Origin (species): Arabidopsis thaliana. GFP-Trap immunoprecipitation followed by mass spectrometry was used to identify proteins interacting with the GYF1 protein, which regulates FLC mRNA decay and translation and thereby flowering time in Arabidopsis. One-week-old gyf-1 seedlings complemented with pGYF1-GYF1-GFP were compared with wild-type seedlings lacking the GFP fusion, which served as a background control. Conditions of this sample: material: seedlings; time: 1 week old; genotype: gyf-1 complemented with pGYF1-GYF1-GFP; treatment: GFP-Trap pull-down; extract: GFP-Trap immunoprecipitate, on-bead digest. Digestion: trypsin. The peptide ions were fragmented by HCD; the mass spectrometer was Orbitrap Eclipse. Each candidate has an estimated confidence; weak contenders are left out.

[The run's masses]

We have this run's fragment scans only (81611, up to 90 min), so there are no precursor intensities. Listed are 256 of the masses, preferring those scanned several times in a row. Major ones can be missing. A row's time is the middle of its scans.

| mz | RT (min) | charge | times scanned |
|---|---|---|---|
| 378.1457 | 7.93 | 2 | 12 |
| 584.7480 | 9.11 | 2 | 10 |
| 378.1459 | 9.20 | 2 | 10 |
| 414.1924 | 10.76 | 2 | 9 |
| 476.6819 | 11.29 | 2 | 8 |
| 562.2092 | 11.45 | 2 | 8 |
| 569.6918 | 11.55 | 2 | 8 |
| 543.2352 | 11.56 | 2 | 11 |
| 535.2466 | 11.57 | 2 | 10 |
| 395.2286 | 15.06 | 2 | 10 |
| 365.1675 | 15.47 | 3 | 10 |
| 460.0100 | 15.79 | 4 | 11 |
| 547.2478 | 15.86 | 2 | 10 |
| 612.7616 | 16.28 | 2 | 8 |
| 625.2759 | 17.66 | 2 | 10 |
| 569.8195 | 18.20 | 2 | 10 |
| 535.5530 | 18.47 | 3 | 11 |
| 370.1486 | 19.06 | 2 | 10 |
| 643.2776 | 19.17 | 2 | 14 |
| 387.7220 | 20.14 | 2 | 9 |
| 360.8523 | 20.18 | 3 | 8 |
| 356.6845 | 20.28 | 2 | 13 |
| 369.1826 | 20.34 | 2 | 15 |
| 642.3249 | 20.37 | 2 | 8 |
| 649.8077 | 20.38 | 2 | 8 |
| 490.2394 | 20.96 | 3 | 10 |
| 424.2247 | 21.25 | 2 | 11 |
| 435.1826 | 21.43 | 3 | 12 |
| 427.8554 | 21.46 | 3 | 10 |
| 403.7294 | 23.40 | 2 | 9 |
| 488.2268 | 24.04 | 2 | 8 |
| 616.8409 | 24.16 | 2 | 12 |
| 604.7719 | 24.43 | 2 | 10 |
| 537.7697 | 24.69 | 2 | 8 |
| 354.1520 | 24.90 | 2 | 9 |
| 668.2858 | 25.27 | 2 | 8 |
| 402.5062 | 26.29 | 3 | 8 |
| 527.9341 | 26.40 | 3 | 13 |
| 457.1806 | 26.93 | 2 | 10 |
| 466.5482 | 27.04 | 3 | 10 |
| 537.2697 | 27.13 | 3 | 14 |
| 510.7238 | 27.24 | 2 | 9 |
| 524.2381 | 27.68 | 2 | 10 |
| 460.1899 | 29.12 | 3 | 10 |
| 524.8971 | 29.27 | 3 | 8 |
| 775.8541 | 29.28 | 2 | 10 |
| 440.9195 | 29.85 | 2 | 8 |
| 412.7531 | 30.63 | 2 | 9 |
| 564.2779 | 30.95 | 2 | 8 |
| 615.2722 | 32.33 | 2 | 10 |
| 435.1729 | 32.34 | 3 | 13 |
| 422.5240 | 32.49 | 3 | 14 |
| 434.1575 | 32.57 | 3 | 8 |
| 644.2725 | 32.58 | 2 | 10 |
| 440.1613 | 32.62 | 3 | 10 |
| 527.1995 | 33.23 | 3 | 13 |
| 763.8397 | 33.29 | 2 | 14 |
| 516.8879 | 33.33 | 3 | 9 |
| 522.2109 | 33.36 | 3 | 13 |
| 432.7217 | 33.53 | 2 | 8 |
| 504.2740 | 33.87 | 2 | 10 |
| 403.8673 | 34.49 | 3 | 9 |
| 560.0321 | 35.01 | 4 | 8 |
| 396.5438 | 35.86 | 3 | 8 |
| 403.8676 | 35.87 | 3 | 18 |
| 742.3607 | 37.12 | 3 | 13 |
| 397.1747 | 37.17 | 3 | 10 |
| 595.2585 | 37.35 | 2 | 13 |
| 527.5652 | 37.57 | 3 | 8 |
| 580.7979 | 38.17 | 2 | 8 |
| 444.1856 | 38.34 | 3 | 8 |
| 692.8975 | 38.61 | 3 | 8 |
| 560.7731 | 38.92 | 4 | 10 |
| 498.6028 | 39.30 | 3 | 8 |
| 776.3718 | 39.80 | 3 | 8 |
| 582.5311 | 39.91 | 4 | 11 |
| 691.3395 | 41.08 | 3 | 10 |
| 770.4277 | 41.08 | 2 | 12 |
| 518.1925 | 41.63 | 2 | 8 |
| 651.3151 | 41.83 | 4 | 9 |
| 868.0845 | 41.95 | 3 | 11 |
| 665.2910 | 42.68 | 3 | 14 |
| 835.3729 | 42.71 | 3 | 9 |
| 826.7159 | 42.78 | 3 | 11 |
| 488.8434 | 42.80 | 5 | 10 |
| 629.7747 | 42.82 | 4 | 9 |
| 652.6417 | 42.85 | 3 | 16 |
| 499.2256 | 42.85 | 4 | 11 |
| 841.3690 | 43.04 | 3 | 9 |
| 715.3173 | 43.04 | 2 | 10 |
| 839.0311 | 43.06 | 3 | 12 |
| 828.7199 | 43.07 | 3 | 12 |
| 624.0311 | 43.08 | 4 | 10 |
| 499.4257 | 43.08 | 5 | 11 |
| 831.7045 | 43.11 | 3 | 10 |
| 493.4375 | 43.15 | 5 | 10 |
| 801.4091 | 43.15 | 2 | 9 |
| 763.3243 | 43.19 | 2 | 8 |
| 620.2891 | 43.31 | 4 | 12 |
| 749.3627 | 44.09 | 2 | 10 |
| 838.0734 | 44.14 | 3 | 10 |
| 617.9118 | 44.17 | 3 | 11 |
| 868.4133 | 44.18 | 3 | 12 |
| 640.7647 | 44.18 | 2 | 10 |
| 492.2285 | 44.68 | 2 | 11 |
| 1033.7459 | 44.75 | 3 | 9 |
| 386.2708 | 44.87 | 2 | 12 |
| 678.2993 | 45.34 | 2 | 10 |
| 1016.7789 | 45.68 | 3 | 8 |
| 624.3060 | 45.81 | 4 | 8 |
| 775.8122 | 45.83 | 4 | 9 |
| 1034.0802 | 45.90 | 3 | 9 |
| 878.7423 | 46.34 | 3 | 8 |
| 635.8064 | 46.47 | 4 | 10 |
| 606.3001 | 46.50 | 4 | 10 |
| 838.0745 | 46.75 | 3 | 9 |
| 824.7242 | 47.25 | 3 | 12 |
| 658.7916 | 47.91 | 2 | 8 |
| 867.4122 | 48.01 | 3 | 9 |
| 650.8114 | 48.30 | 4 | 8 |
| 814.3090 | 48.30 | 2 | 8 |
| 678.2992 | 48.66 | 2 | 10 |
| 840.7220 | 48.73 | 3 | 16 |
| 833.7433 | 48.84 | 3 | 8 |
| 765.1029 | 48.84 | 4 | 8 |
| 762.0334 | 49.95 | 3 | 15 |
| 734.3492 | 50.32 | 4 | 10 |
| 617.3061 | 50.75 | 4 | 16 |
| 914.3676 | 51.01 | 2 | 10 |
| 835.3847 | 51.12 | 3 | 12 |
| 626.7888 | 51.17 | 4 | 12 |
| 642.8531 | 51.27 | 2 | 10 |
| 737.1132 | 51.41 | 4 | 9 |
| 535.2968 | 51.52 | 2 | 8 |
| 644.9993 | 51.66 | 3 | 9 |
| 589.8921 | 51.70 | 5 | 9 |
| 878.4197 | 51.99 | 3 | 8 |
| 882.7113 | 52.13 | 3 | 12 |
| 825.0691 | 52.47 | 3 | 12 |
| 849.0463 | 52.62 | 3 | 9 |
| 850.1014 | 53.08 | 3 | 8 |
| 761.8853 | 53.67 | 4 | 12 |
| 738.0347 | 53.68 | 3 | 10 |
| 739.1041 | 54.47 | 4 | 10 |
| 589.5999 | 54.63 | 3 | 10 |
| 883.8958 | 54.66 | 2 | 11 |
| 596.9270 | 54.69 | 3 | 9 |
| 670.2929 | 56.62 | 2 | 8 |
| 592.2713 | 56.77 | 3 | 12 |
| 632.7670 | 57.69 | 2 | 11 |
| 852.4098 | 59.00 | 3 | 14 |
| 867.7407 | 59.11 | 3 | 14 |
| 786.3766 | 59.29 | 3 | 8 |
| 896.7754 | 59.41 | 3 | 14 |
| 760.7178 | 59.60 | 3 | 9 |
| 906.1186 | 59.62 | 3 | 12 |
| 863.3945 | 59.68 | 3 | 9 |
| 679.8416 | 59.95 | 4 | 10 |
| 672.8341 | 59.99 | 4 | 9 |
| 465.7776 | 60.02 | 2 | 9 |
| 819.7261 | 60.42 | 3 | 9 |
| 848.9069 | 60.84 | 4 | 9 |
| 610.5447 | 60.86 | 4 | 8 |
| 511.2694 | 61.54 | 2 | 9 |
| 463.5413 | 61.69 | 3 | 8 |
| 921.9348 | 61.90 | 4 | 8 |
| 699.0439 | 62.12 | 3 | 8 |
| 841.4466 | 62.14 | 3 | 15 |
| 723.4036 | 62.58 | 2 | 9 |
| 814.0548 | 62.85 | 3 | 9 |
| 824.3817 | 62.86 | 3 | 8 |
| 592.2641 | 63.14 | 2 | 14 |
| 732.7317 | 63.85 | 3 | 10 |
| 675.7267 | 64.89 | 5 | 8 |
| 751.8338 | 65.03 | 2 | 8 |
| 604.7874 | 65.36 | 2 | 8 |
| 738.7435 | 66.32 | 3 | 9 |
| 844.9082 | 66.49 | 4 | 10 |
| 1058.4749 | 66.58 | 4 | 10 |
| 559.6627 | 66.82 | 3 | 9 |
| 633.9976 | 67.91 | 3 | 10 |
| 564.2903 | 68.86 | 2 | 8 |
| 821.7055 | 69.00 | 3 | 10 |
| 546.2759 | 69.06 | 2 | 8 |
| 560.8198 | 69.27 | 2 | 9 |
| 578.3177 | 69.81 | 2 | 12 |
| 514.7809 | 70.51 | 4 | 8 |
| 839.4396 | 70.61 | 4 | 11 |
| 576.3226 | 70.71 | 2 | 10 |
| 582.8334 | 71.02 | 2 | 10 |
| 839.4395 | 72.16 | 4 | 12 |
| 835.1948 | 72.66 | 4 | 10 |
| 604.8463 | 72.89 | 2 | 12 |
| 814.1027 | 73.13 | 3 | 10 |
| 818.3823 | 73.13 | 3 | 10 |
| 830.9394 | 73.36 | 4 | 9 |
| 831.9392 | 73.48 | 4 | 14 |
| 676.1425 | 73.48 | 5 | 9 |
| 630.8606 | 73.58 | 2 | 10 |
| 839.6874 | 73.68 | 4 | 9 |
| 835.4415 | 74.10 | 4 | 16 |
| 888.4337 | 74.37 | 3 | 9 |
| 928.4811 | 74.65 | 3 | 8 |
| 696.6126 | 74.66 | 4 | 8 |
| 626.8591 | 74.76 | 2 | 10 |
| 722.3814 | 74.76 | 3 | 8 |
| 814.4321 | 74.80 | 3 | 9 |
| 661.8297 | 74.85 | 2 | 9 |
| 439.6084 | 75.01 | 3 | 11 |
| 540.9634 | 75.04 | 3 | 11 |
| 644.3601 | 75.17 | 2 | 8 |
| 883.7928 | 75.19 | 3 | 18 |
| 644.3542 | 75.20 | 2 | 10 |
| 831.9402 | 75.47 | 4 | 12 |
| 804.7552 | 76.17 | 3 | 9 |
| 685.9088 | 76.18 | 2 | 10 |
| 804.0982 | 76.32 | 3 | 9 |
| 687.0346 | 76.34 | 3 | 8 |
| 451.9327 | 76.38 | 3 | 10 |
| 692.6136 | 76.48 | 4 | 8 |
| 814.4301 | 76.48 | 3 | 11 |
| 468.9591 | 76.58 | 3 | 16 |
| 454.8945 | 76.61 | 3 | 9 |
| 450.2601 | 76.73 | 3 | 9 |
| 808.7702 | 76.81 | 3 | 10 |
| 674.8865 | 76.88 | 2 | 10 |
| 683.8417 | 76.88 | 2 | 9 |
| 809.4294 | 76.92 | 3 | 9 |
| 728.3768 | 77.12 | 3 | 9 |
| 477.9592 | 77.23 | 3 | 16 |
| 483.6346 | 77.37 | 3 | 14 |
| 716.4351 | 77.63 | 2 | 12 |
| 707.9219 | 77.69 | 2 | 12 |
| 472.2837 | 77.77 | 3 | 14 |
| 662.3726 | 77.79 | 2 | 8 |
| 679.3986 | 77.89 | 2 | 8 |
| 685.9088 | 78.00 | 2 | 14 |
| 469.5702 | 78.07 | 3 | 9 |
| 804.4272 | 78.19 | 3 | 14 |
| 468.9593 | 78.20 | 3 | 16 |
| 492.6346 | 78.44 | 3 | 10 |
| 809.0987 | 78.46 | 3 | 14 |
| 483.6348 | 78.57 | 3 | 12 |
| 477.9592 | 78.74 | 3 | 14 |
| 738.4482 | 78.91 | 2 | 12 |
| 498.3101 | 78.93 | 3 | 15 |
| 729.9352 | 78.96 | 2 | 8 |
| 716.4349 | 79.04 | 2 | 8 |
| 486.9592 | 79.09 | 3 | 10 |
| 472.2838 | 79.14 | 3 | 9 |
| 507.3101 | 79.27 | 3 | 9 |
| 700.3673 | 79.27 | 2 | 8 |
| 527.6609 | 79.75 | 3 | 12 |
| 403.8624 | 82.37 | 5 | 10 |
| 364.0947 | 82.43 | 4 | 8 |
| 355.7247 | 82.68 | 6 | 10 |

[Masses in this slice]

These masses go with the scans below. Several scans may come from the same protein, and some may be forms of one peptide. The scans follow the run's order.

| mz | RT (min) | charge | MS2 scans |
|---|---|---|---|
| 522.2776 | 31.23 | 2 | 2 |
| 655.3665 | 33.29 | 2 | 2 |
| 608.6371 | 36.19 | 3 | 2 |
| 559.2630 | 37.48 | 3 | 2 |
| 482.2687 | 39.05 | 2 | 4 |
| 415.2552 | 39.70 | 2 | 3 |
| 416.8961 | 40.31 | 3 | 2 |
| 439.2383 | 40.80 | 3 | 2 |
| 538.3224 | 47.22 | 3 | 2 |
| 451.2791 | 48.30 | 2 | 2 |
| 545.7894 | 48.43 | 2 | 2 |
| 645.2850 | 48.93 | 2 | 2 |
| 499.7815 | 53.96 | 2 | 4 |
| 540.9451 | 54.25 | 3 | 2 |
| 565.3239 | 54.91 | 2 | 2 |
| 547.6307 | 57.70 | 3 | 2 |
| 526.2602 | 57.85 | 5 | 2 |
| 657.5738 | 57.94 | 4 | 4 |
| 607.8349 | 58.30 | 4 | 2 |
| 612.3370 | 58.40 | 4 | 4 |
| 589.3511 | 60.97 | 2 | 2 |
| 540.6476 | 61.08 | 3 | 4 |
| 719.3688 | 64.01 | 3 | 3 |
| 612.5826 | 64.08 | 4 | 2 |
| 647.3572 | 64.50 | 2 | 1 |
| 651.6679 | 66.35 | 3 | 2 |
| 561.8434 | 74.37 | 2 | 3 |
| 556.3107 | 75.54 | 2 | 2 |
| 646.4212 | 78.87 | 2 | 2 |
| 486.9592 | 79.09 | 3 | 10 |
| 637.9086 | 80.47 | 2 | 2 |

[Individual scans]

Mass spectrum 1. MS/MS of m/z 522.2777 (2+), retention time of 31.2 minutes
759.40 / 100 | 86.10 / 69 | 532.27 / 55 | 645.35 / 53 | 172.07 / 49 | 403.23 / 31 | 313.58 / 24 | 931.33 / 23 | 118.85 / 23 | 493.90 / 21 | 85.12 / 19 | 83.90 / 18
Best hit: GNINIEEVR
Confidence: very high, 99%
Other contenders: none in contention
Fragment annotation:
* 86.10 = imm L/I
* 172.07 = b2
* 403.23 = y3
* 532.27 = y4
* 645.35 = y5
* 759.40 = y6

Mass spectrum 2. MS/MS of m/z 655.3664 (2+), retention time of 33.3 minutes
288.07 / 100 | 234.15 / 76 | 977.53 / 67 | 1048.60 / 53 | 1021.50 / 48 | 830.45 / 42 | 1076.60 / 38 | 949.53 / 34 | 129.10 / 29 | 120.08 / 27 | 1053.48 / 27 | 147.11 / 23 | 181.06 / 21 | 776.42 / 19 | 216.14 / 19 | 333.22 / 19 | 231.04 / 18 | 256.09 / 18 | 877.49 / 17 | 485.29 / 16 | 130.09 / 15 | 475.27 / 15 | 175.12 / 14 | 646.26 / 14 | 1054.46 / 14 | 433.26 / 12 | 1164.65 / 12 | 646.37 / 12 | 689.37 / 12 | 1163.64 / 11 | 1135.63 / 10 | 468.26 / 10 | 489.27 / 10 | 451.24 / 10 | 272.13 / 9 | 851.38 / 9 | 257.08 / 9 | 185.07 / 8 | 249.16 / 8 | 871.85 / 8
Best hit: LYRPGSVGFVSK
Confidence: high, 90%
Other contenders: none in contention
Fragment annotation:
* 120.08 = imm F
* 129.10 = y1-H2O
* 130.09 = y1-NH3
* 147.11 = y1
* 216.14 = y2-H2O
* 234.15 = y2
* 249.16 = a2
* 333.22 = y3
* 433.26 = b3
* 489.27 = b9^2
* 646.37 = p-H2O^2
* 830.45 = b8
* 877.49 = y9
* 949.53 = a9
* 977.53 = b9
* 1048.60 = a10
* 1076.60 = b10
* 1135.63 = a11
* 1163.64 = b11
* 1164.65 = b11 iso1

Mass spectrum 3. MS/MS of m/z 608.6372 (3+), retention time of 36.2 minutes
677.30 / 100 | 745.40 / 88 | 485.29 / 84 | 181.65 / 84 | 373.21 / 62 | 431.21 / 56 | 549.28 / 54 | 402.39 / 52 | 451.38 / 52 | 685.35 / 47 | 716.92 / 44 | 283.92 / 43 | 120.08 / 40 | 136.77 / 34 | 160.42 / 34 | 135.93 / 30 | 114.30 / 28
Best hit: SDSIHHIAMSPVSDSLK
Confidence: high, 90%
Other contenders: none in contention
Fragment annotation:
* 373.21 = y7^2
* 431.21 = b8^2
* 549.28 = y5
* 677.30 = b6
* 745.40 = y7

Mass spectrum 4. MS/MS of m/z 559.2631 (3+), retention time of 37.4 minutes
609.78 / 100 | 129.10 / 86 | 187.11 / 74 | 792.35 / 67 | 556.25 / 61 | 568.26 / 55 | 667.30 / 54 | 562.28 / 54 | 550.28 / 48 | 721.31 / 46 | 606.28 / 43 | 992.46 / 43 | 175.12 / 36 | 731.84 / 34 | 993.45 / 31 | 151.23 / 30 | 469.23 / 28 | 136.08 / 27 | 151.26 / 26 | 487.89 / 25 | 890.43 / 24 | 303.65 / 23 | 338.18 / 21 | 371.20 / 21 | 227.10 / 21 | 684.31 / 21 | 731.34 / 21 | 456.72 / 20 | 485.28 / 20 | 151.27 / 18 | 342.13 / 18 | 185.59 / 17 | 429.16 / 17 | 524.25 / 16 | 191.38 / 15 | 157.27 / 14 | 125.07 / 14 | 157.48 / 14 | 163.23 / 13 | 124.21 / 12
Best hit: DVKDPESIADHMYR
Confidence: very high, 99%
Other contenders: none in contention
Fragment annotation:
* 136.08 = imm Y
* 175.12 = y1
* 187.11 = a2
* 227.10 = internal PE
* 303.65 = y4^2
* 338.18 = y2
* 342.13 = internal DPE
* 429.16 = internal DPES
* 469.23 = y3
* 487.89 = y12^3
* 606.28 = y4
* 609.78 = y10^2
* 667.30 = y11^2
* 684.31 = b6
* 721.31 = y5
* 731.34 = y12^2
* 731.84 = y12^2 iso1
* 792.35 = y6
* 992.46 = y8

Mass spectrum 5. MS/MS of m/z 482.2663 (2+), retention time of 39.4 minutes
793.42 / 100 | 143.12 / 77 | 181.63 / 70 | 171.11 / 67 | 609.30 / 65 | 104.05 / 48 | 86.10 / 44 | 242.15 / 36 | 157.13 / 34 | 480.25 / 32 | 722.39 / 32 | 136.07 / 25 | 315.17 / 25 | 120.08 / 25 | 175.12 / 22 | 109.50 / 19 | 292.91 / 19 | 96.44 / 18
Best hit: AVAIESAFR
Confidence: very high, 99%
Other contenders: none in contention
Fragment annotation:
* 86.10 = imm L/I
* 120.08 = imm F
* 143.12 = a2
* 171.11 = b2
* 175.12 = y1
* 242.15 = b3
* 480.25 = y4
* 609.30 = y5
* 722.39 = y6
* 793.42 = y7

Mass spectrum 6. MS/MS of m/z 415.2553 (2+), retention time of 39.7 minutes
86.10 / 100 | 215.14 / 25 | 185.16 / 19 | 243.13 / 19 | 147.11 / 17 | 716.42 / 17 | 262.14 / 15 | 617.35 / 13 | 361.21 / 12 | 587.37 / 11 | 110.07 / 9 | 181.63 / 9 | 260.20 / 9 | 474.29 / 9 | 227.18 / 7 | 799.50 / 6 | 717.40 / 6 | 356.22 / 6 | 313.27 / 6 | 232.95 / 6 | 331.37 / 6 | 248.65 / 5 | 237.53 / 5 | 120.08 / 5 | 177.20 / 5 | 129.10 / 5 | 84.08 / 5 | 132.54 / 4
Best hit: IELLVDK
Confidence: moderate, 75%
Other contenders: LELLVDK (very low, 25%)
The I/L forms fit the peaks equally well.
Fragment annotation for the first candidate:
* 84.08 = imm K-NH3
* 86.10 = imm L/I
* 129.10 = y1-H2O
* 147.11 = y1
* 215.14 = a2
* 227.18 = internal LL
* 243.13 = b2
* 262.14 = y2
* 356.22 = b3
* 361.21 = y3
* 474.29 = y4
* 587.37 = y5
* 716.42 = y6

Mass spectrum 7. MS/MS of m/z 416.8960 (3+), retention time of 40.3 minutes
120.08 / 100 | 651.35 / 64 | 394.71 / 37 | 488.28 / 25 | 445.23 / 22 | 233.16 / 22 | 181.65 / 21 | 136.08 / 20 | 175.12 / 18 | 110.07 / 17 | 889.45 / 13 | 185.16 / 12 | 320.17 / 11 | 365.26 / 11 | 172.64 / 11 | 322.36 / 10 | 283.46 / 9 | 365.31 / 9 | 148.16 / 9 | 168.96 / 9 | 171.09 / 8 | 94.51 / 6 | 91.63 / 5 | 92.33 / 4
Best hit: FLVTHYIAER
Confidence: very high, 99%
Other contenders: none in contention
Fragment annotation:
* 110.07 = imm H
* 120.08 = imm F
* 136.08 = imm Y
* 175.12 = y1
* 233.16 = a2
* 394.71 = y6^2
* 445.23 = y7^2
* 488.28 = y4
* 651.35 = y5
* 889.45 = y7

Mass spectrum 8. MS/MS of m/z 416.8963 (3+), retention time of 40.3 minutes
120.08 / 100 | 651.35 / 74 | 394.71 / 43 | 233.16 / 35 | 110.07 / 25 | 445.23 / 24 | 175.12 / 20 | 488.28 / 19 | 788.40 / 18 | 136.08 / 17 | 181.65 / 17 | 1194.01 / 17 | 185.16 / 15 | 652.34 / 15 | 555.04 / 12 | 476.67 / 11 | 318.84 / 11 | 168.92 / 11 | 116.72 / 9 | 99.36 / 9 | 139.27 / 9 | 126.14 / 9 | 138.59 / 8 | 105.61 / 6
The same precursor as scan 7 and at about the same time. The peaks in common include scan 7's y1, y4, y5, y6^2 and y7^2.
Best hit: FLVTHYIAER
Confidence: very high, 99%
Other contenders: none in contention
Fragment annotation:
* 110.07 = imm H
* 120.08 = imm F
* 136.08 = imm Y
* 175.12 = y1
* 233.16 = a2
* 394.71 = y6^2
* 445.23 = y7^2
* 488.28 = y4
* 651.35 = y5
* 788.40 = y6

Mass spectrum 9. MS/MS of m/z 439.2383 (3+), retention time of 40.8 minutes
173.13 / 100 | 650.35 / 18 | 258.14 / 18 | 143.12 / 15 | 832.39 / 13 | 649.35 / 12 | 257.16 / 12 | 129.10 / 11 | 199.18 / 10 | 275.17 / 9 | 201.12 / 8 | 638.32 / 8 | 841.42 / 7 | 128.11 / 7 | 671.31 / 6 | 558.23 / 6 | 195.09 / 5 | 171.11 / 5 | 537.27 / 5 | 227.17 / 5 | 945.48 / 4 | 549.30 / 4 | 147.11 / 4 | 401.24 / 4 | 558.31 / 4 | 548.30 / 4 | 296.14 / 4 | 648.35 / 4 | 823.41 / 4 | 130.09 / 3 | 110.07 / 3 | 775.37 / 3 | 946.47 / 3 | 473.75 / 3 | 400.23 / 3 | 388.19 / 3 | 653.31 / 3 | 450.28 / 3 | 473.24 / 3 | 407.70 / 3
Best hit: SIGLIGHTFDQK
Confidence: very high, 99%
Other contenders: none in contention
Fragment annotation:
* 110.07 = imm H
* 129.10 = y1-H2O
* 130.09 = y1-NH3
* 143.12 = internal IG-CO
* 147.11 = y1
* 171.11 = internal IG
* 173.13 = a2
* 195.09 = internal GH
* 199.18 = internal LI-CO
* 201.12 = b2
* 227.17 = internal LI
* 257.16 = y2-H2O
* 258.14 = b3
* 275.17 = y2
* 296.14 = internal GHT
* 388.19 = y6^2
* 407.70 = y7-H2O^2
* 537.27 = y4
* 638.32 = y5
* 775.37 = y6
* 832.39 = y7
* 945.48 = y8

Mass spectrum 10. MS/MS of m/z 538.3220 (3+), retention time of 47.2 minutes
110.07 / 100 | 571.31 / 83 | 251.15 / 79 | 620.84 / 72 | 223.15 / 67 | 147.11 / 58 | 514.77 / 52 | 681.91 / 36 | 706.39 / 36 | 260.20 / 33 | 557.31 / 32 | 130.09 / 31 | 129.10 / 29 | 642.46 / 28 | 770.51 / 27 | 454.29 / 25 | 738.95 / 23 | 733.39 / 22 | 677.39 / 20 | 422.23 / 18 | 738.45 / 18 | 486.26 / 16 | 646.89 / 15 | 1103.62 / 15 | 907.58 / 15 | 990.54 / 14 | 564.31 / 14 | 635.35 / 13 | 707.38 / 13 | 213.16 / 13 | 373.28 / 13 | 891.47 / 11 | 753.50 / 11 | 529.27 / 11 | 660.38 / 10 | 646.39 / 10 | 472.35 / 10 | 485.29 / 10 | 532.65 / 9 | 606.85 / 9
Best hit: HLALEAAHQGIVLLK
Confidence: very high, 99%
Other contenders: none in contention
Fragment annotation:
* 110.07 = imm H
* 129.10 = y1-H2O
* 130.09 = y1-NH3
* 147.11 = y1
* 213.16 = internal IV
* 223.15 = a2
* 251.15 = b2
* 260.20 = y2
* 373.28 = y3
* 422.23 = b8^2
* 454.29 = y8^2
* 472.35 = y4
* 486.26 = b9^2
* 514.77 = b10^2
* 532.65 = p-NH3^3
* 564.31 = b5
* 571.31 = b11^2
* 620.84 = b12^2
* 635.35 = b6
* 642.46 = y6
* 646.39 = y12^2
* 646.89 = y12^2 iso1
* 677.39 = b13^2
* 681.91 = y13^2
* 706.39 = b7
* 738.45 = y14^2
* 738.95 = y14^2 iso1
* 770.51 = y7
* 907.58 = y8

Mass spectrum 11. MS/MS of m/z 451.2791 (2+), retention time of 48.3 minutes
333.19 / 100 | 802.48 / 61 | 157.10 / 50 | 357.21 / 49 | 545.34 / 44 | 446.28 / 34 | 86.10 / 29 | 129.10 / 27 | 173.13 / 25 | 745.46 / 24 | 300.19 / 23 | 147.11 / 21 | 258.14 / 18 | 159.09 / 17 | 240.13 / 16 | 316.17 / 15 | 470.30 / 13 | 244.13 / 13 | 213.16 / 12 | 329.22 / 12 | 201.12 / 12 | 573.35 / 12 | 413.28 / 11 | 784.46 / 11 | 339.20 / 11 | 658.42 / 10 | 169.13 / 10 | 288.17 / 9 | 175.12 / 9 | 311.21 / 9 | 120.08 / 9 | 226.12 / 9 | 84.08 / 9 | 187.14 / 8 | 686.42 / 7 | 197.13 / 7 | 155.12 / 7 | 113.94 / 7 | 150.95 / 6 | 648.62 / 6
Best hit: VGSIVIWK
Confidence: very high, 99%
Other contenders: none in contention
Fragment annotation:
* 84.08 = imm K-NH3
* 86.10 = imm L/I
* 129.10 = a2
* 147.11 = y1
* 157.10 = b2
* 159.09 = imm W
* 173.13 = internal SI-CO
* 201.12 = internal SI
* 213.16 = internal IV
* 226.12 = b3-H2O
* 240.13 = internal GSI-H2O
* 244.13 = b3
* 258.14 = internal GSI
* 300.19 = internal SIV
* 316.17 = y2-NH3
* 329.22 = a4
* 333.19 = y2
* 339.20 = b4-H2O
* 357.21 = b4
* 413.28 = internal SIVI
* 446.28 = y3
* 545.34 = y4
* 745.46 = y6
* 802.48 = y7

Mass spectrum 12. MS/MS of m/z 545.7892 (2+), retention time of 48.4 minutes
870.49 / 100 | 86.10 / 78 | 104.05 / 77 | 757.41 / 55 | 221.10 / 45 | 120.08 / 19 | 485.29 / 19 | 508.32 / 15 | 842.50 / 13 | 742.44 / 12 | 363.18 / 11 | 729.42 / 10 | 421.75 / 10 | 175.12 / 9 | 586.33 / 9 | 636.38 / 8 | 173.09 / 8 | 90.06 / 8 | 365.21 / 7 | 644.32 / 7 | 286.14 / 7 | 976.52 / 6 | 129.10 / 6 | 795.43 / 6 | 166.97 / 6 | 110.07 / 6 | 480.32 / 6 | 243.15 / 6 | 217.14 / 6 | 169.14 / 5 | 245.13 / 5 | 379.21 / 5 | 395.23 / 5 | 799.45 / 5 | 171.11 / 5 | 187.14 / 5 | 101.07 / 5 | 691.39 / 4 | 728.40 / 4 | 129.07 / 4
Best hit: GAPHPPSLLMA
Confidence: very high, 99%
Other contenders: none in contention
Fragment annotation:
* 86.10 = imm L/I
* 90.06 = y1
* 101.07 = a2
* 104.05 = imm M
* 110.07 = imm H
* 129.07 = b2
* 217.14 = internal LM-CO
* 221.10 = y2
* 245.13 = internal LM
* 363.18 = b4
* 379.21 = b8^2
* 395.23 = internal PPSL
* 508.32 = internal PPSLL
* 644.32 = b7
* 728.40 = y7
* 729.42 = a8
* 757.41 = b8
* 842.50 = a9
* 870.49 = b9

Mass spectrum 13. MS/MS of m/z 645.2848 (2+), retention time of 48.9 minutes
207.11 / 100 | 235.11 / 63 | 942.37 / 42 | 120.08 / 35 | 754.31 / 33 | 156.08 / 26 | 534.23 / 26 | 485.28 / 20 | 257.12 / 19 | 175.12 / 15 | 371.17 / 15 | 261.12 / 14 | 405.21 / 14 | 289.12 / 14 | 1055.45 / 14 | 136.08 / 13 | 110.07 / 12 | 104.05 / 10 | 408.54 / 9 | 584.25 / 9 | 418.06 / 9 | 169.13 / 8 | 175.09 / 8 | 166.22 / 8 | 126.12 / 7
Best hit: SFIGMGYYNTH
Confidence: very high, 99%
Other contenders: none in contention
Fragment annotation:
* 104.05 = imm M
* 110.07 = imm H
* 120.08 = imm F
* 136.08 = imm Y
* 156.08 = y1
* 207.11 = a2
* 235.11 = b2
* 257.12 = y2
* 371.17 = y3
* 405.21 = b4
* 534.23 = y4
* 754.31 = y6
* 942.37 = y8
* 1055.45 = y9

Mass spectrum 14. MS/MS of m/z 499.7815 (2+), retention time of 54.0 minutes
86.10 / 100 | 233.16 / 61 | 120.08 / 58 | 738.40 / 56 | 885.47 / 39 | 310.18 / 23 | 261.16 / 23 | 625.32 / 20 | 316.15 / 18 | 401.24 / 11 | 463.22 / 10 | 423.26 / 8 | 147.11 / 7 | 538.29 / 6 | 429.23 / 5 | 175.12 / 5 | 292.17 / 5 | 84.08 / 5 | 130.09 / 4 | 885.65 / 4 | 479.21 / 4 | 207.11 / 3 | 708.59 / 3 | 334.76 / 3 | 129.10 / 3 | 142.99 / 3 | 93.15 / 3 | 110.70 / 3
Best hit: IFLSDIYK
Confidence: very high, 99%
Other contenders: none in contention
Fragment annotation:
* 84.08 = imm K-NH3
* 86.10 = imm L/I
* 120.08 = imm F
* 129.10 = y1-H2O
* 130.09 = y1-NH3
* 147.11 = y1
* 233.16 = a2
* 261.16 = b2
* 292.17 = y2-H2O
* 310.18 = y2
* 316.15 = internal LSD
* 423.26 = y3
* 429.23 = internal LSDI
* 463.22 = internal FLSD
* 479.21 = internal SDIY
* 538.29 = y4
* 625.32 = y5
* 738.40 = y6
* 885.47 = y7

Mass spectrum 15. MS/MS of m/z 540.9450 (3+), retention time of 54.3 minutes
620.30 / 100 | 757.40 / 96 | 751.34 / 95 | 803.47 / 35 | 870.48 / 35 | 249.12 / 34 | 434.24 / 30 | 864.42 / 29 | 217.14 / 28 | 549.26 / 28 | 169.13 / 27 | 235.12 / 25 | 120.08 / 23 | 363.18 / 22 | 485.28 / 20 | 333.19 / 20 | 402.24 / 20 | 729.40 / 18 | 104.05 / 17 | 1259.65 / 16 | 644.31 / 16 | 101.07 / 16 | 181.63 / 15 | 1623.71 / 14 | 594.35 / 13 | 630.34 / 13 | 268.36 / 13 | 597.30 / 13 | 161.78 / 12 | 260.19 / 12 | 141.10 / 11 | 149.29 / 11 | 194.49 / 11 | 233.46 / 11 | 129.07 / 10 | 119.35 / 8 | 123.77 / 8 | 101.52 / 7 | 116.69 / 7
Compared with scan 12, the neutral mass is about 530.25 Da heavier. The peaks in common include that scan's b2, b4, b7, b8 and b9. Moved by the same mass: scan 12's y1 to 620.30 (y5 here), y2 to 751.34 (y6 here).
Best hit: GAPHPPSLLMADTWK
Confidence: very high, 99%
Other contenders: none in contention
Fragment annotation:
* 101.07 = a2
* 104.05 = imm M
* 129.07 = b2
* 235.12 = internal PH
* 333.19 = y2
* 363.18 = b4
* 434.24 = y3
* 549.26 = y4
* 620.30 = y5
* 644.31 = b7
* 729.40 = a8
* 751.34 = y6
* 757.40 = b8
* 864.42 = y7
* 870.48 = b9

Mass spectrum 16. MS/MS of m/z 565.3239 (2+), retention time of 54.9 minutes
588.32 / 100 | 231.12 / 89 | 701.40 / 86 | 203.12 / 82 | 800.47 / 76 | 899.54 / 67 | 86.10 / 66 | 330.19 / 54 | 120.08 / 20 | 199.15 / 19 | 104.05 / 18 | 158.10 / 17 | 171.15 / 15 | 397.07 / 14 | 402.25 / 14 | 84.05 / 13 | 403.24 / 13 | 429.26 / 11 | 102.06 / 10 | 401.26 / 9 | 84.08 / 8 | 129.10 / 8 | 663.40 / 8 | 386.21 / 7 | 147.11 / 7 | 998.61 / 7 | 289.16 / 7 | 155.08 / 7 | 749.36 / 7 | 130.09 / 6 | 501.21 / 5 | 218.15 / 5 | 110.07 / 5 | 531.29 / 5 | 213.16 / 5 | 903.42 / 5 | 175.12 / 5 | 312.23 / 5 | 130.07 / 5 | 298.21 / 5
Best hit: MVVVLGELGGR
Confidence: very high, 99%
Other contenders: none in contention
Fragment annotation:
* 84.05 = imm E-H2O
* 86.10 = imm L/I
* 102.06 = imm E
* 104.05 = imm M
* 171.15 = internal VV-CO
* 175.12 = y1
* 199.15 = internal VV
* 203.12 = a2
* 213.16 = internal VL
* 231.12 = b2
* 289.16 = y3
* 298.21 = internal VVV
* 312.23 = internal VVL
* 330.19 = b3
* 401.26 = a4
* 402.25 = y4
* 429.26 = b4
* 531.29 = y5
* 588.32 = y6
* 701.40 = y7
* 800.47 = y8
* 899.54 = y9
* 998.61 = y10

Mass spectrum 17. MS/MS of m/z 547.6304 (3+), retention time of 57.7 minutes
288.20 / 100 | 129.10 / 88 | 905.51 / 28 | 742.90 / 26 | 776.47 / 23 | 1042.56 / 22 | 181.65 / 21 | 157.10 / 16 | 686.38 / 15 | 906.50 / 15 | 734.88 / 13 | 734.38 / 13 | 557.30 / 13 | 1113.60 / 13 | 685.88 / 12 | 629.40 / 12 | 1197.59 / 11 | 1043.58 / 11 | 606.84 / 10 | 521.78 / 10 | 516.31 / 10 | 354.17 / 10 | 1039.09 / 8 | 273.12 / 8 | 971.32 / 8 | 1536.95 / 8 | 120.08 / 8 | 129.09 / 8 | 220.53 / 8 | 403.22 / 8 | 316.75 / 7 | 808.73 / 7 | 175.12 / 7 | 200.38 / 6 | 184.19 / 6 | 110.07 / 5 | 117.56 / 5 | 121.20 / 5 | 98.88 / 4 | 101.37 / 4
Best hit: GVNGTVAHEFIIDLR
Confidence: very high, 99%
Other contenders: none in contention
Fragment annotation:
* 110.07 = imm H
* 120.08 = imm F
* 129.10 = a2
* 157.10 = b2
* 175.12 = y1
* 273.12 = internal NGT
* 288.20 = y2
* 516.31 = y4
* 521.78 = y8^2
* 557.30 = y9^2
* 606.84 = y10^2
* 629.40 = y5
* 685.88 = y12^2
* 686.38 = y12^2 iso1
* 734.38 = y13-NH3^2
* 734.88 = y13-NH3^2 iso1
* 742.90 = y13^2
* 776.47 = y6
* 905.51 = y7
* 1042.56 = y8
* 1113.60 = y9

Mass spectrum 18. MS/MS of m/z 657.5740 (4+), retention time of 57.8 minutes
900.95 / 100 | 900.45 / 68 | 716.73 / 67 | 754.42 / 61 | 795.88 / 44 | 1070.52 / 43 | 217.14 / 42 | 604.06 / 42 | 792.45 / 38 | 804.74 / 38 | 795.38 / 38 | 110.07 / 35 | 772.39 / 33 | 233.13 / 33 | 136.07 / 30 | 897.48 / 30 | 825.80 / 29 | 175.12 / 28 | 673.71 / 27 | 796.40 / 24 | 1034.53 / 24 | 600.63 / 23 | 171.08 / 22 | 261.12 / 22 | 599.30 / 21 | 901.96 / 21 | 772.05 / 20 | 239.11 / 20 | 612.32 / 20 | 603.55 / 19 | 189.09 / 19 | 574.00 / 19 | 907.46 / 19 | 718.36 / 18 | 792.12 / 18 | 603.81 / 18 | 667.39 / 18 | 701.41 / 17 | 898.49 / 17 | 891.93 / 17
Best hit: ESPYLTHPIFNMYHTEHELLR
Confidence: high, 90%
Other contenders: none in contention
Fragment annotation:
* 110.07 = imm H
* 136.07 = imm Y
* 175.12 = y1
* 189.09 = a2
* 599.30 = y9^2
* 600.63 = y14^3
* 603.55 = y19^4
* 667.39 = y5
* 772.05 = y18^3
* 795.38 = y12^2
* 795.88 = y12^2 iso1
* 891.93 = y14-NH3^2
* 897.48 = y7
* 900.45 = y14^2
* 900.95 = y14^2 iso1
* 1034.53 = y8

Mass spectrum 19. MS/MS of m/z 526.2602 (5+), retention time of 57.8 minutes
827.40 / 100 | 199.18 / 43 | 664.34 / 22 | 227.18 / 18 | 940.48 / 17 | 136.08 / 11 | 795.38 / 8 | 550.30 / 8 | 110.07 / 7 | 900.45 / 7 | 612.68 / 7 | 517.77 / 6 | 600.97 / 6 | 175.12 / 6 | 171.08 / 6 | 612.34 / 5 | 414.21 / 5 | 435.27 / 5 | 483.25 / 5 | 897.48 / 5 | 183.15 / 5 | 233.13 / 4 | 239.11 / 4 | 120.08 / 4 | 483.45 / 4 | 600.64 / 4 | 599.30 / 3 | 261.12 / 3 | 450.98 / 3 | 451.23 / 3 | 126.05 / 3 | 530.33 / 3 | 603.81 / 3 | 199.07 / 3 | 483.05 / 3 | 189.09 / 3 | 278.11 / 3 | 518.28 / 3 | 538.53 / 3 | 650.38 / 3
The same neutral mass as scan 18, in a different charge state and at about the same time. Shared peaks include scan 18's y1, y7, y9^2, y12^2, y14^2 and y14^3.
Best hit: ESPYLTHPIFNMYHTEHELLR
Confidence: high, 90%
Other contenders: none in contention
Fragment annotation:
* 110.07 = imm H
* 120.08 = imm F
* 136.08 = imm Y
* 175.12 = y1
* 189.09 = a2
* 199.07 = b2-H2O
* 517.77 = y8^2
* 530.33 = y4
* 599.30 = y9^2
* 600.64 = y14^3
* 795.38 = y12^2
* 897.48 = y7
* 900.45 = y14^2

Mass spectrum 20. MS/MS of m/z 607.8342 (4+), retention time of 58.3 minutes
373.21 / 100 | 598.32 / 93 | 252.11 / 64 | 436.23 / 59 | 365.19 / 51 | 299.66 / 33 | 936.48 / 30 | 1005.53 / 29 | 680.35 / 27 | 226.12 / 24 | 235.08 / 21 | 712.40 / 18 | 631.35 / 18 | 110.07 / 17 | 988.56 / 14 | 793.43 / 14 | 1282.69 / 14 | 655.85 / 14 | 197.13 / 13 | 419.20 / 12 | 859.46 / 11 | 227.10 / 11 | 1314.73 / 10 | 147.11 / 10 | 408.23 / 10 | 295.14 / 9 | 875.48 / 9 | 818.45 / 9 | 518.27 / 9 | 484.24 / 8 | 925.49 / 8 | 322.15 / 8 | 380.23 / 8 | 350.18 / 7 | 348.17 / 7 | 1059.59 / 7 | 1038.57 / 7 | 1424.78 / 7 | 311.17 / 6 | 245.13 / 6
Best hit: NHLAPFLPSHPVIPT(-18.01)GGIPQPEK
Confidence: high, 85%
Other contenders: none of these (very low, 15%)
Fragment annotation:
* 110.07 = imm H
* 147.11 = y1
* 197.13 = internal PV
* 226.12 = internal PQ
* 227.10 = internal PE
* 235.08 = b2-NH3
* 245.13 = internal PF
* 252.11 = b2
* 295.14 = internal PT(-18.01)GG
* 299.66 = y5^2
* 311.17 = internal T(-18.01)GGI
* 322.15 = internal PSH
* 348.17 = b3-NH3
* 365.19 = b3
* 373.21 = y3
* 408.23 = internal PT(-18.01)GGI
* 419.20 = b4-NH3
* 436.23 = b4
* 484.24 = y4-NH3
* 518.27 = internal PSHPV
* 598.32 = y5
* 631.35 = internal PSHPVI
* 655.85 = b12^2
* 680.35 = b6
* 712.40 = b13^2
* 793.43 = b7
* 818.45 = y16^2
* 859.46 = b17^2
* 1005.53 = y10
* 1314.73 = y13

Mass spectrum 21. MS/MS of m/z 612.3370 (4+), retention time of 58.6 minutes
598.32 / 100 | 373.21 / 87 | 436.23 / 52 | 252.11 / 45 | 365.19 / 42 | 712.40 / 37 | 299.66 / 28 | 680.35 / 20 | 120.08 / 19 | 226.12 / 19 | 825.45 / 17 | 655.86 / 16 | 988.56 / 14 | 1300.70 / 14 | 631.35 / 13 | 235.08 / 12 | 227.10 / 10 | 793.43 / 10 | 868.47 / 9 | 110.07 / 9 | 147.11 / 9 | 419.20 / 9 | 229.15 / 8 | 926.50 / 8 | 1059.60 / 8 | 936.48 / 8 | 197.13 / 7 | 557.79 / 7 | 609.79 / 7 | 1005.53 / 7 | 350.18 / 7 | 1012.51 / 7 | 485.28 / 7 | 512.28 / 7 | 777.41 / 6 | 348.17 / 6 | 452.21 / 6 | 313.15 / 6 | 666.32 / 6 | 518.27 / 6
Relative to scan 20, the neutral mass is about 18.01 Da heavier. Recurring here: scan 20's b6, b7, b12^2, b13^2, y1, y3, y5 and y5^2. Shifted by that mass, divided by the ion's charge: scan 20's b17^2 to 868.47.
Best hit: NHLAPFLPSHPVIPTGGIPQPEK
Confidence: very high, 99%
Other contenders: none in contention
Fragment annotation:
* 110.07 = imm H
* 120.08 = imm F
* 147.11 = y1
* 197.13 = internal PV
* 226.12 = internal PQ
* 227.10 = internal PE
* 235.08 = b2-NH3
* 252.11 = b2
* 299.66 = y5^2
* 313.15 = internal PTGG
* 348.17 = b3-NH3
* 365.19 = b3
* 373.21 = y3
* 419.20 = b4-NH3
* 436.23 = b4
* 452.21 = internal PQPE
* 512.28 = y10^2
* 518.27 = internal PSHPV
* 557.79 = b10^2
* 598.32 = y5
* 631.35 = internal PSHPVI
* 655.86 = b12^2
* 680.35 = b6
* 712.40 = b13^2
* 793.43 = b7
* 825.45 = y8
* 868.47 = b17^2
* 926.50 = y9
* 1005.53 = y10-H2O

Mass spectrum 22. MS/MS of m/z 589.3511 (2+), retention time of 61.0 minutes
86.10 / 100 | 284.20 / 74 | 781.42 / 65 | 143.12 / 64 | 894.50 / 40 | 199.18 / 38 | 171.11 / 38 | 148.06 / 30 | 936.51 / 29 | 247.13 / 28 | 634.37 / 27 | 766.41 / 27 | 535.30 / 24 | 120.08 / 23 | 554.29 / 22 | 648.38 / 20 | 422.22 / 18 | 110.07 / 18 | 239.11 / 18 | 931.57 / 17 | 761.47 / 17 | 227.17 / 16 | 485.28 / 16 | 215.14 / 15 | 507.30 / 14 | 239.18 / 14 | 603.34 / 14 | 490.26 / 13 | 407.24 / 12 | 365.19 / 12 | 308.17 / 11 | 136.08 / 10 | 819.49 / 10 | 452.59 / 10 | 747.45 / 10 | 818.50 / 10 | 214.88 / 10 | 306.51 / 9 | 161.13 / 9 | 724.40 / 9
Best hit: GILLGAVHGIVE
Confidence: very high, 99%
Other contenders: none in contention
Fragment annotation:
* 86.10 = imm L/I
* 110.07 = imm H
* 143.12 = a2
* 148.06 = y1
* 171.11 = b2
* 199.18 = internal IL-CO
* 227.17 = internal IL
* 247.13 = y2
* 284.20 = b3
* 308.17 = internal AVH
* 365.19 = internal GAVH
* 407.24 = internal VHGI
* 554.29 = y5
* 724.40 = y7
* 761.47 = b8
* 781.42 = y8
* 894.50 = y9
* 931.57 = b10

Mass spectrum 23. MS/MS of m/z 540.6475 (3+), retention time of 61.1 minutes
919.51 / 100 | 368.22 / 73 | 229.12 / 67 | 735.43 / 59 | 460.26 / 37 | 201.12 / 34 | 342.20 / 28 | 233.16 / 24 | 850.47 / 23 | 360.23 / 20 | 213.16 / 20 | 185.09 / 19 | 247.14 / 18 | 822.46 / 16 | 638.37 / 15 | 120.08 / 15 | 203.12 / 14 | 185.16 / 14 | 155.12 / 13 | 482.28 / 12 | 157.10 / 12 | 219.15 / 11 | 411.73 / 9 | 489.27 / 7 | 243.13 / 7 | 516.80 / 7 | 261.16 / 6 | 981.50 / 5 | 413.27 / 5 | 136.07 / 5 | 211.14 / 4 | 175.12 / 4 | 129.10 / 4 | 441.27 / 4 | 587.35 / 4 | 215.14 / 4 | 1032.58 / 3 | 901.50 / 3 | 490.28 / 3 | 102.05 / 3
Best hit: VELVFIPSPGVGHIR
Confidence: very high, 99%
Other contenders: none in contention
Fragment annotation:
* 102.05 = imm E
* 120.08 = imm F
* 129.10 = internal GV-CO
* 157.10 = internal GV
* 175.12 = y1
* 185.09 = internal PS
* 185.16 = internal LV-CO
* 201.12 = a2
* 211.14 = internal IP
* 213.16 = internal LV
* 215.14 = internal EL-CO
* 219.15 = internal VF-CO
* 229.12 = b2
* 233.16 = internal FI-CO
* 243.13 = internal EL
* 247.14 = internal VF
* 261.16 = internal FI
* 342.20 = b3
* 360.23 = internal LVF
* 368.22 = y7^2
* 411.73 = y8^2
* 413.27 = a4
* 441.27 = b4
* 460.26 = y9^2
* 482.28 = y4
* 489.27 = internal ELVF
* 516.80 = y10^2
* 638.37 = y6
* 735.43 = y7
* 822.46 = y8
* 901.50 = y9-H2O
* 919.51 = y9
* 1032.58 = y10

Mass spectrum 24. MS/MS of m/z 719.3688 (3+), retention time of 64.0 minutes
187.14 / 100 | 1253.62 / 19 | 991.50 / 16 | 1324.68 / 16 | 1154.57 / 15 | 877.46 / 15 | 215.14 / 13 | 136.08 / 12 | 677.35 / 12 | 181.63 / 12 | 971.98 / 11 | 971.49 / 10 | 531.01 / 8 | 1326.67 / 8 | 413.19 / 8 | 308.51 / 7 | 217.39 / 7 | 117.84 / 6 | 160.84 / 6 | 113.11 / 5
Best hit: TISTQGMLAVYNSLSEEGKK
Confidence: high, 90%
Other contenders: none in contention
Fragment annotation:
* 136.08 = imm Y
* 187.14 = a2
* 215.14 = b2
* 677.35 = y6
* 877.46 = y8
* 971.49 = y18^2
* 991.50 = y9
* 1154.57 = y10
* 1253.62 = y11
* 1324.68 = y12

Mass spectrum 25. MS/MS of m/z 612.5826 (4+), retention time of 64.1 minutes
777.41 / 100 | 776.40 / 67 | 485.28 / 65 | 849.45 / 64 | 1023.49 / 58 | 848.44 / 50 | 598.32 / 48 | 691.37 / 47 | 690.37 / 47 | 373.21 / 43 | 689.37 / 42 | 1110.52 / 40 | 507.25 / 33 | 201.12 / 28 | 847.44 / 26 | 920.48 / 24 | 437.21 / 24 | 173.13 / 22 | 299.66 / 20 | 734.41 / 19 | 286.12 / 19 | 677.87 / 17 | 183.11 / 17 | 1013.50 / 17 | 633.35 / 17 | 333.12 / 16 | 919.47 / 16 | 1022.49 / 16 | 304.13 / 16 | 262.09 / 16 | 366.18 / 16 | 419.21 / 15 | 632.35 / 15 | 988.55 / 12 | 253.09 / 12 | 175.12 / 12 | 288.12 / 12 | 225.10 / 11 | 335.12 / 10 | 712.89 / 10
Relative to scan 21, this peptide measures about 0.98 Da heavier. The peaks in common include scan 21's y3, y5 and y5^2. Moved by the same mass, divided by the ion's charge: that scan's b2 to 253.09, b3 to 366.18, b4 to 437.21, b13^2 to 712.89.
Best hit: N(+0.98)HLAPFLPSHPVIPTGGIPQPEK
Confidence: high, 85%
Other contenders: none of these (very low, 15%)
Fragment annotation:
* 225.10 = a2
* 253.09 = b2
* 299.66 = y5^2
* 366.18 = b3
* 373.21 = y3
* 419.21 = b4-H2O
* 437.21 = b4
* 598.32 = y5
* 712.89 = b13^2
* 776.40 = b7-H2O

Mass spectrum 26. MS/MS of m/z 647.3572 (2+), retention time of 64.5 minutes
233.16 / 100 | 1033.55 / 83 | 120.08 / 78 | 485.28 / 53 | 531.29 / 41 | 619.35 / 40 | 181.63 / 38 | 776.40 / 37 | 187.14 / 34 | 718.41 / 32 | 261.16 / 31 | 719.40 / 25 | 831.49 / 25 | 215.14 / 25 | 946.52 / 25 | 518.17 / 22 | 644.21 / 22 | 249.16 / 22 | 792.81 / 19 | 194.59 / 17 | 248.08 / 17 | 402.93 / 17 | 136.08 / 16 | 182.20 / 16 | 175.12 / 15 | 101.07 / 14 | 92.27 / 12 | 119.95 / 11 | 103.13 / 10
Best hit: FLSDLVSNITGK
Confidence: high, 90%
Other contenders: none in contention
Fragment annotation:
* 120.08 = imm F
* 187.14 = internal IT-CO
* 215.14 = internal IT
* 233.16 = a2
* 261.16 = b2
* 619.35 = y6
* 718.41 = y7
* 831.49 = y8
* 946.52 = y9
* 1033.55 = y10

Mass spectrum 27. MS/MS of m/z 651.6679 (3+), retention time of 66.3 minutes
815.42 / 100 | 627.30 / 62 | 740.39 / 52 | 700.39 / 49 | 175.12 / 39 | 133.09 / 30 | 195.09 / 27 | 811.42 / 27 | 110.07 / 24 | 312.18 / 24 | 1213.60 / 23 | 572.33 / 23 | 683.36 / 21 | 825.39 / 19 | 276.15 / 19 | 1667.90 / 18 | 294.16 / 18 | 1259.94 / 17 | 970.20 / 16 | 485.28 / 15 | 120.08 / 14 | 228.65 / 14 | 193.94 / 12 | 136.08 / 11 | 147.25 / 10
Best hit: HGVWFLANNVDQFIHR
Confidence: very high, 99%
Other contenders: none in contention
Fragment annotation:
* 110.07 = imm H
* 120.08 = imm F
* 175.12 = y1
* 195.09 = b2
* 276.15 = b3-H2O
* 294.16 = b3
* 312.18 = y2
* 572.33 = y4
* 627.30 = b5
* 683.36 = y5-NH3
* 700.39 = y5
* 740.39 = b6
* 811.42 = b7
* 815.42 = y6
* 1213.60 = y10

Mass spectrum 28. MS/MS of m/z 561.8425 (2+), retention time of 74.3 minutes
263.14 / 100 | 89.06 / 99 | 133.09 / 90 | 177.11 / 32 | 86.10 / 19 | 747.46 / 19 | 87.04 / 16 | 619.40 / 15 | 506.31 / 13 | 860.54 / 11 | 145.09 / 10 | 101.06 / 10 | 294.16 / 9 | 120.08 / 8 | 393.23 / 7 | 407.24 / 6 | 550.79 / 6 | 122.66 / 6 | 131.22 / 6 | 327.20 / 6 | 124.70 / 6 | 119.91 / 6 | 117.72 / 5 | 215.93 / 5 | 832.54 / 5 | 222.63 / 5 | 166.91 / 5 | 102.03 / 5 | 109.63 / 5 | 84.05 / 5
Best hit: no confident match

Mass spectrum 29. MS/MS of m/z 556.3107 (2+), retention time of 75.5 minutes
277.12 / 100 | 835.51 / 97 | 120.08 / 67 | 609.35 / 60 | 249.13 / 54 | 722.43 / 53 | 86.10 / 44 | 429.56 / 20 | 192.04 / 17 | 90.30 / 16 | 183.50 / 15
Best hit: FELLSSIFR
Confidence: high, 90%
Other contenders: none in contention
Fragment annotation:
* 86.10 = imm L/I
* 120.08 = imm F
* 249.13 = a2
* 277.12 = b2
* 609.35 = y5
* 722.43 = y6
* 835.51 = y7

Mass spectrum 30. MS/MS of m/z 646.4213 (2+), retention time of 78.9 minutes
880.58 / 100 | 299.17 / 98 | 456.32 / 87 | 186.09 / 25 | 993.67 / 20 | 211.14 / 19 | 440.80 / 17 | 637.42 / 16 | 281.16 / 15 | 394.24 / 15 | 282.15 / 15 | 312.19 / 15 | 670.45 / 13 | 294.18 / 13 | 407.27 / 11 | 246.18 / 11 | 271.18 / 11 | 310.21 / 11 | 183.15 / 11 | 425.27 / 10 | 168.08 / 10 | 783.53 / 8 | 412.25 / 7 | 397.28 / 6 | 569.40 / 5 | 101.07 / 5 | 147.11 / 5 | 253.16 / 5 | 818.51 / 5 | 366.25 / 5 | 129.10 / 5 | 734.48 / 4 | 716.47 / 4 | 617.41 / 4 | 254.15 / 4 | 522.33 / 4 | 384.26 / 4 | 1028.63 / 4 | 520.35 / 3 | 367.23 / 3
Best hit: QGLLPLTIPLVK
Confidence: very high, 99%
Other contenders: none in contention
Fragment annotation:
* 101.07 = a1
* 129.10 = y1-H2O
* 147.11 = y1
* 168.08 = b2-H2O
* 183.15 = internal LP-CO
* 186.09 = b2
* 211.14 = internal LP
* 246.18 = y2
* 271.18 = a3
* 281.16 = b3-H2O
* 282.15 = b3-NH3
* 294.18 = internal PLT-H2O
* 299.17 = b3
* 310.21 = internal PLV
* 312.19 = internal PLT
* 394.24 = b4-H2O
* 412.25 = b4
* 425.27 = internal LPLT
* 440.80 = y8^2
* 456.32 = y4
* 522.33 = internal PLTIP
* 569.40 = y5
* 637.42 = p-H2O^2
* 670.45 = y6
* 783.53 = y7
* 818.51 = b8-H2O
* 880.58 = y8
* 993.67 = y9

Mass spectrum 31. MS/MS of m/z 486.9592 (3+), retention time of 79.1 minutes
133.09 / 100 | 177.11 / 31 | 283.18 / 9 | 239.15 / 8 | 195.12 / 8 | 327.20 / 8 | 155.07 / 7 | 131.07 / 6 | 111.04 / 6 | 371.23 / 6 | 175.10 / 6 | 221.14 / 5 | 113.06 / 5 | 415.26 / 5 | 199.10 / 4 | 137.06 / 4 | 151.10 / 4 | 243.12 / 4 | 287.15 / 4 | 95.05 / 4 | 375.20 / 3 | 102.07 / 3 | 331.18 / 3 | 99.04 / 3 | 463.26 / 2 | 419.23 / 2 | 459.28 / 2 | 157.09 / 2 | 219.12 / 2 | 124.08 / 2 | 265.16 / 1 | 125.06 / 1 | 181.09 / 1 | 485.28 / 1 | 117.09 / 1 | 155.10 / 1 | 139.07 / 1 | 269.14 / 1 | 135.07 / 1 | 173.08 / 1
Best hit: none found

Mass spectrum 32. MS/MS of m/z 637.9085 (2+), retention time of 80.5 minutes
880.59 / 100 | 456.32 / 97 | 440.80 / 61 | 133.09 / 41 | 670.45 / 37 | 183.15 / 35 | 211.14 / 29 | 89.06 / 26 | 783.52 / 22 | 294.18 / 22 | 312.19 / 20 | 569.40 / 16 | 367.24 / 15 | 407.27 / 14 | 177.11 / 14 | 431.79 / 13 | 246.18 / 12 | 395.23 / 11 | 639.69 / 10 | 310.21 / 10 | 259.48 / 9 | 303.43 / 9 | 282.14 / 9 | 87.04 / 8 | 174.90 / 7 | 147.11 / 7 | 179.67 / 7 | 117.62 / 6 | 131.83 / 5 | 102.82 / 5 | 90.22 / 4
Relative to scan 30, this peptide measures about 17.03 Da lighter. Shared peaks include that scan's y1, y2, y4, y5, y6, y7, y8 and y8^2. Shifted by that mass: that scan's b3 to 282.14, b4 to 395.23.
Best hit: (-17.03)-QGLLPLTIPLVK
Confidence: very high, 99%
Other contenders: none in contention
Fragment annotation:
* 147.11 = y1
* 183.15 = internal LP-CO
* 211.14 = internal LP
* 246.18 = y2
* 282.14 = b3
* 294.18 = internal PLT-H2O
* 310.21 = internal PLV
* 312.19 = internal PLT
* 367.24 = a4
* 395.23 = b4
* 431.79 = y8-H2O^2
* 440.80 = y8^2
* 456.32 = y4
* 569.40 = y5
* 670.45 = y6
* 783.52 = y7
* 880.59 = y8

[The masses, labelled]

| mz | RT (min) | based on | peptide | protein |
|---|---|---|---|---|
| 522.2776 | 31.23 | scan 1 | GNINIEEVR | GLDP1 |
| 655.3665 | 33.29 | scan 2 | LYRPGSVGFVSK | ACLB-1 (or a close relative) |
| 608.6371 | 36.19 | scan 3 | SDSIHHIAMSPVSDSLK | hypothetical protein (A0A384KMG1) |
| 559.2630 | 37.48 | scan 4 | DVKDPESIADHMYR | 5'-deoxynucleotidase (A0A5S9X0Z0) |
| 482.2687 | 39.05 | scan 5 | AVAIESAFR | MMT1 |
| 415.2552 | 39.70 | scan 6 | IELLVDK (I or L uncertain) | VAMP711 (or a close relative) |
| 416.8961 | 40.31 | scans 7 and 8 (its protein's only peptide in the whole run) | FLVTHYIAER | HGL1 (A0A178VA43) (rests on one peptide) |
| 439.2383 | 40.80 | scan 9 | SIGLIGHTFDQK | ACLB-1 (or a close relative) |
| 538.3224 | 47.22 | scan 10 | HLALEAAHQGIVLLK | BXL1 |
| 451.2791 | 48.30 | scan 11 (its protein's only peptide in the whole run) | VGSIVIWK | MLP43 (rests on one peptide) |
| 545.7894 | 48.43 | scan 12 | GAPHPPSLLMA | GLDP1 (or a close relative) |
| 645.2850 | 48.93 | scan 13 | SFIGMGYYNTH | GLDP1 (or a close relative) |
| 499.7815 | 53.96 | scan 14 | IFLSDIYK | MMT1 |
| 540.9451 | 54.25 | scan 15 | GAPHPPSLLMADTWK | GLDP1 (or a close relative) |
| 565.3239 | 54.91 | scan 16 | MVVVLGELGGR | ACLB-1 |
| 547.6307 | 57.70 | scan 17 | GVNGTVAHEFIIDLR | GLDP1 (or a close relative) |
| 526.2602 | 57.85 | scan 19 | ESPYLTHPIFNMYHTEHELLR | GLDP1 (or a close relative) |
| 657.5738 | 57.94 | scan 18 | ESPYLTHPIFNMYHTEHELLR | GLDP1 (or a close relative) |
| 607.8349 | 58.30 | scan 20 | NHLAPFLPSHPVIPT(-18.01)GGIPQPEK | GLDP1 |
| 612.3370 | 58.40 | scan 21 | NHLAPFLPSHPVIPTGGIPQPEK | GLDP1 |
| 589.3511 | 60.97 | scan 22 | GILLGAVHGIVE | At3g58610 |
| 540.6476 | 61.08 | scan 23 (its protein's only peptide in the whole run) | VELVFIPSPGVGHIR | UGT71B1 (rests on one peptide) |
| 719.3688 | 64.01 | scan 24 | TISTQGMLAVYNSLSEEGKK | At3g58610 |
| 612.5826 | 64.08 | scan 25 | N(+0.98)HLAPFLPSHPVIPTGGIPQPEK | GLDP1 |
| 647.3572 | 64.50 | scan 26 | FLSDLVSNITGK | hypothetical protein (A0A384KMG1) |
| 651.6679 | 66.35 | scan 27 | HGVWFLANNVDQFIHR | Cyclin delta-3 (Q8RWU1) |
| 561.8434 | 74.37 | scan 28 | unassigned | - |
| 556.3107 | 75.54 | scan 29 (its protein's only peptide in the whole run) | FELLSSIFR | FAD dependent oxidoreductase domain-containing protein (A0A178UIA1) (rests on one peptide) |
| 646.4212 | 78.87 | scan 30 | QGLLPLTIPLVK | Cyclin delta-3 (Q8RWU1) |
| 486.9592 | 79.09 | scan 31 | unassigned | - |
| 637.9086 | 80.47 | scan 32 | (-17.03)-QGLLPLTIPLVK | Cyclin delta-3 (Q8RWU1) |

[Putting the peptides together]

- Scans 1, 12, 13, 15, 17, 18, 19, 20, 21 and 25: 7 peptides of Glycine dehydrogenase (decarboxylating) 1, mitochondrial (GLDP1, Q94B78). These scans cover residues 150-160, 536-556, 694-702, 794-816, 877-891 and 970-984 of its 1037 residues. 5 of the peptides could also come from a close relative.
- Scans 2, 9 and 16: 3 peptides of ATP-citrate synthase beta chain protein 1 (ACLB-1, Q9C522). These scans cover residues 164-175, 225-235 and 579-590 of its 608 residues. 2 of the peptides could also come from a close relative.
- Scans 3 and 26: 2 peptides of hypothetical protein (At3g20680, A0A384KMG1). These scans cover residues 169-185 and 326-337 of its 338 residues.
- Scans 5 and 14: 2 peptides of Methionine S-methyltransferase (MMT1, Q9LTB2). These scans cover residues 43-50 and 455-463 of its 1071 residues.
- Scans 22 and 24: 2 peptides of Ketol-acid reductoisomerase, chloroplastic (At3g58610, Q05758). These scans cover residues 315-326 and 357-376 of its 591 residues.
- Scans 27, 30 and 32: 2 peptides of Cyclin delta-3 (At2g23370, Q8RWU1). These scans cover residues 73-84 and 113-128 of its 340 residues.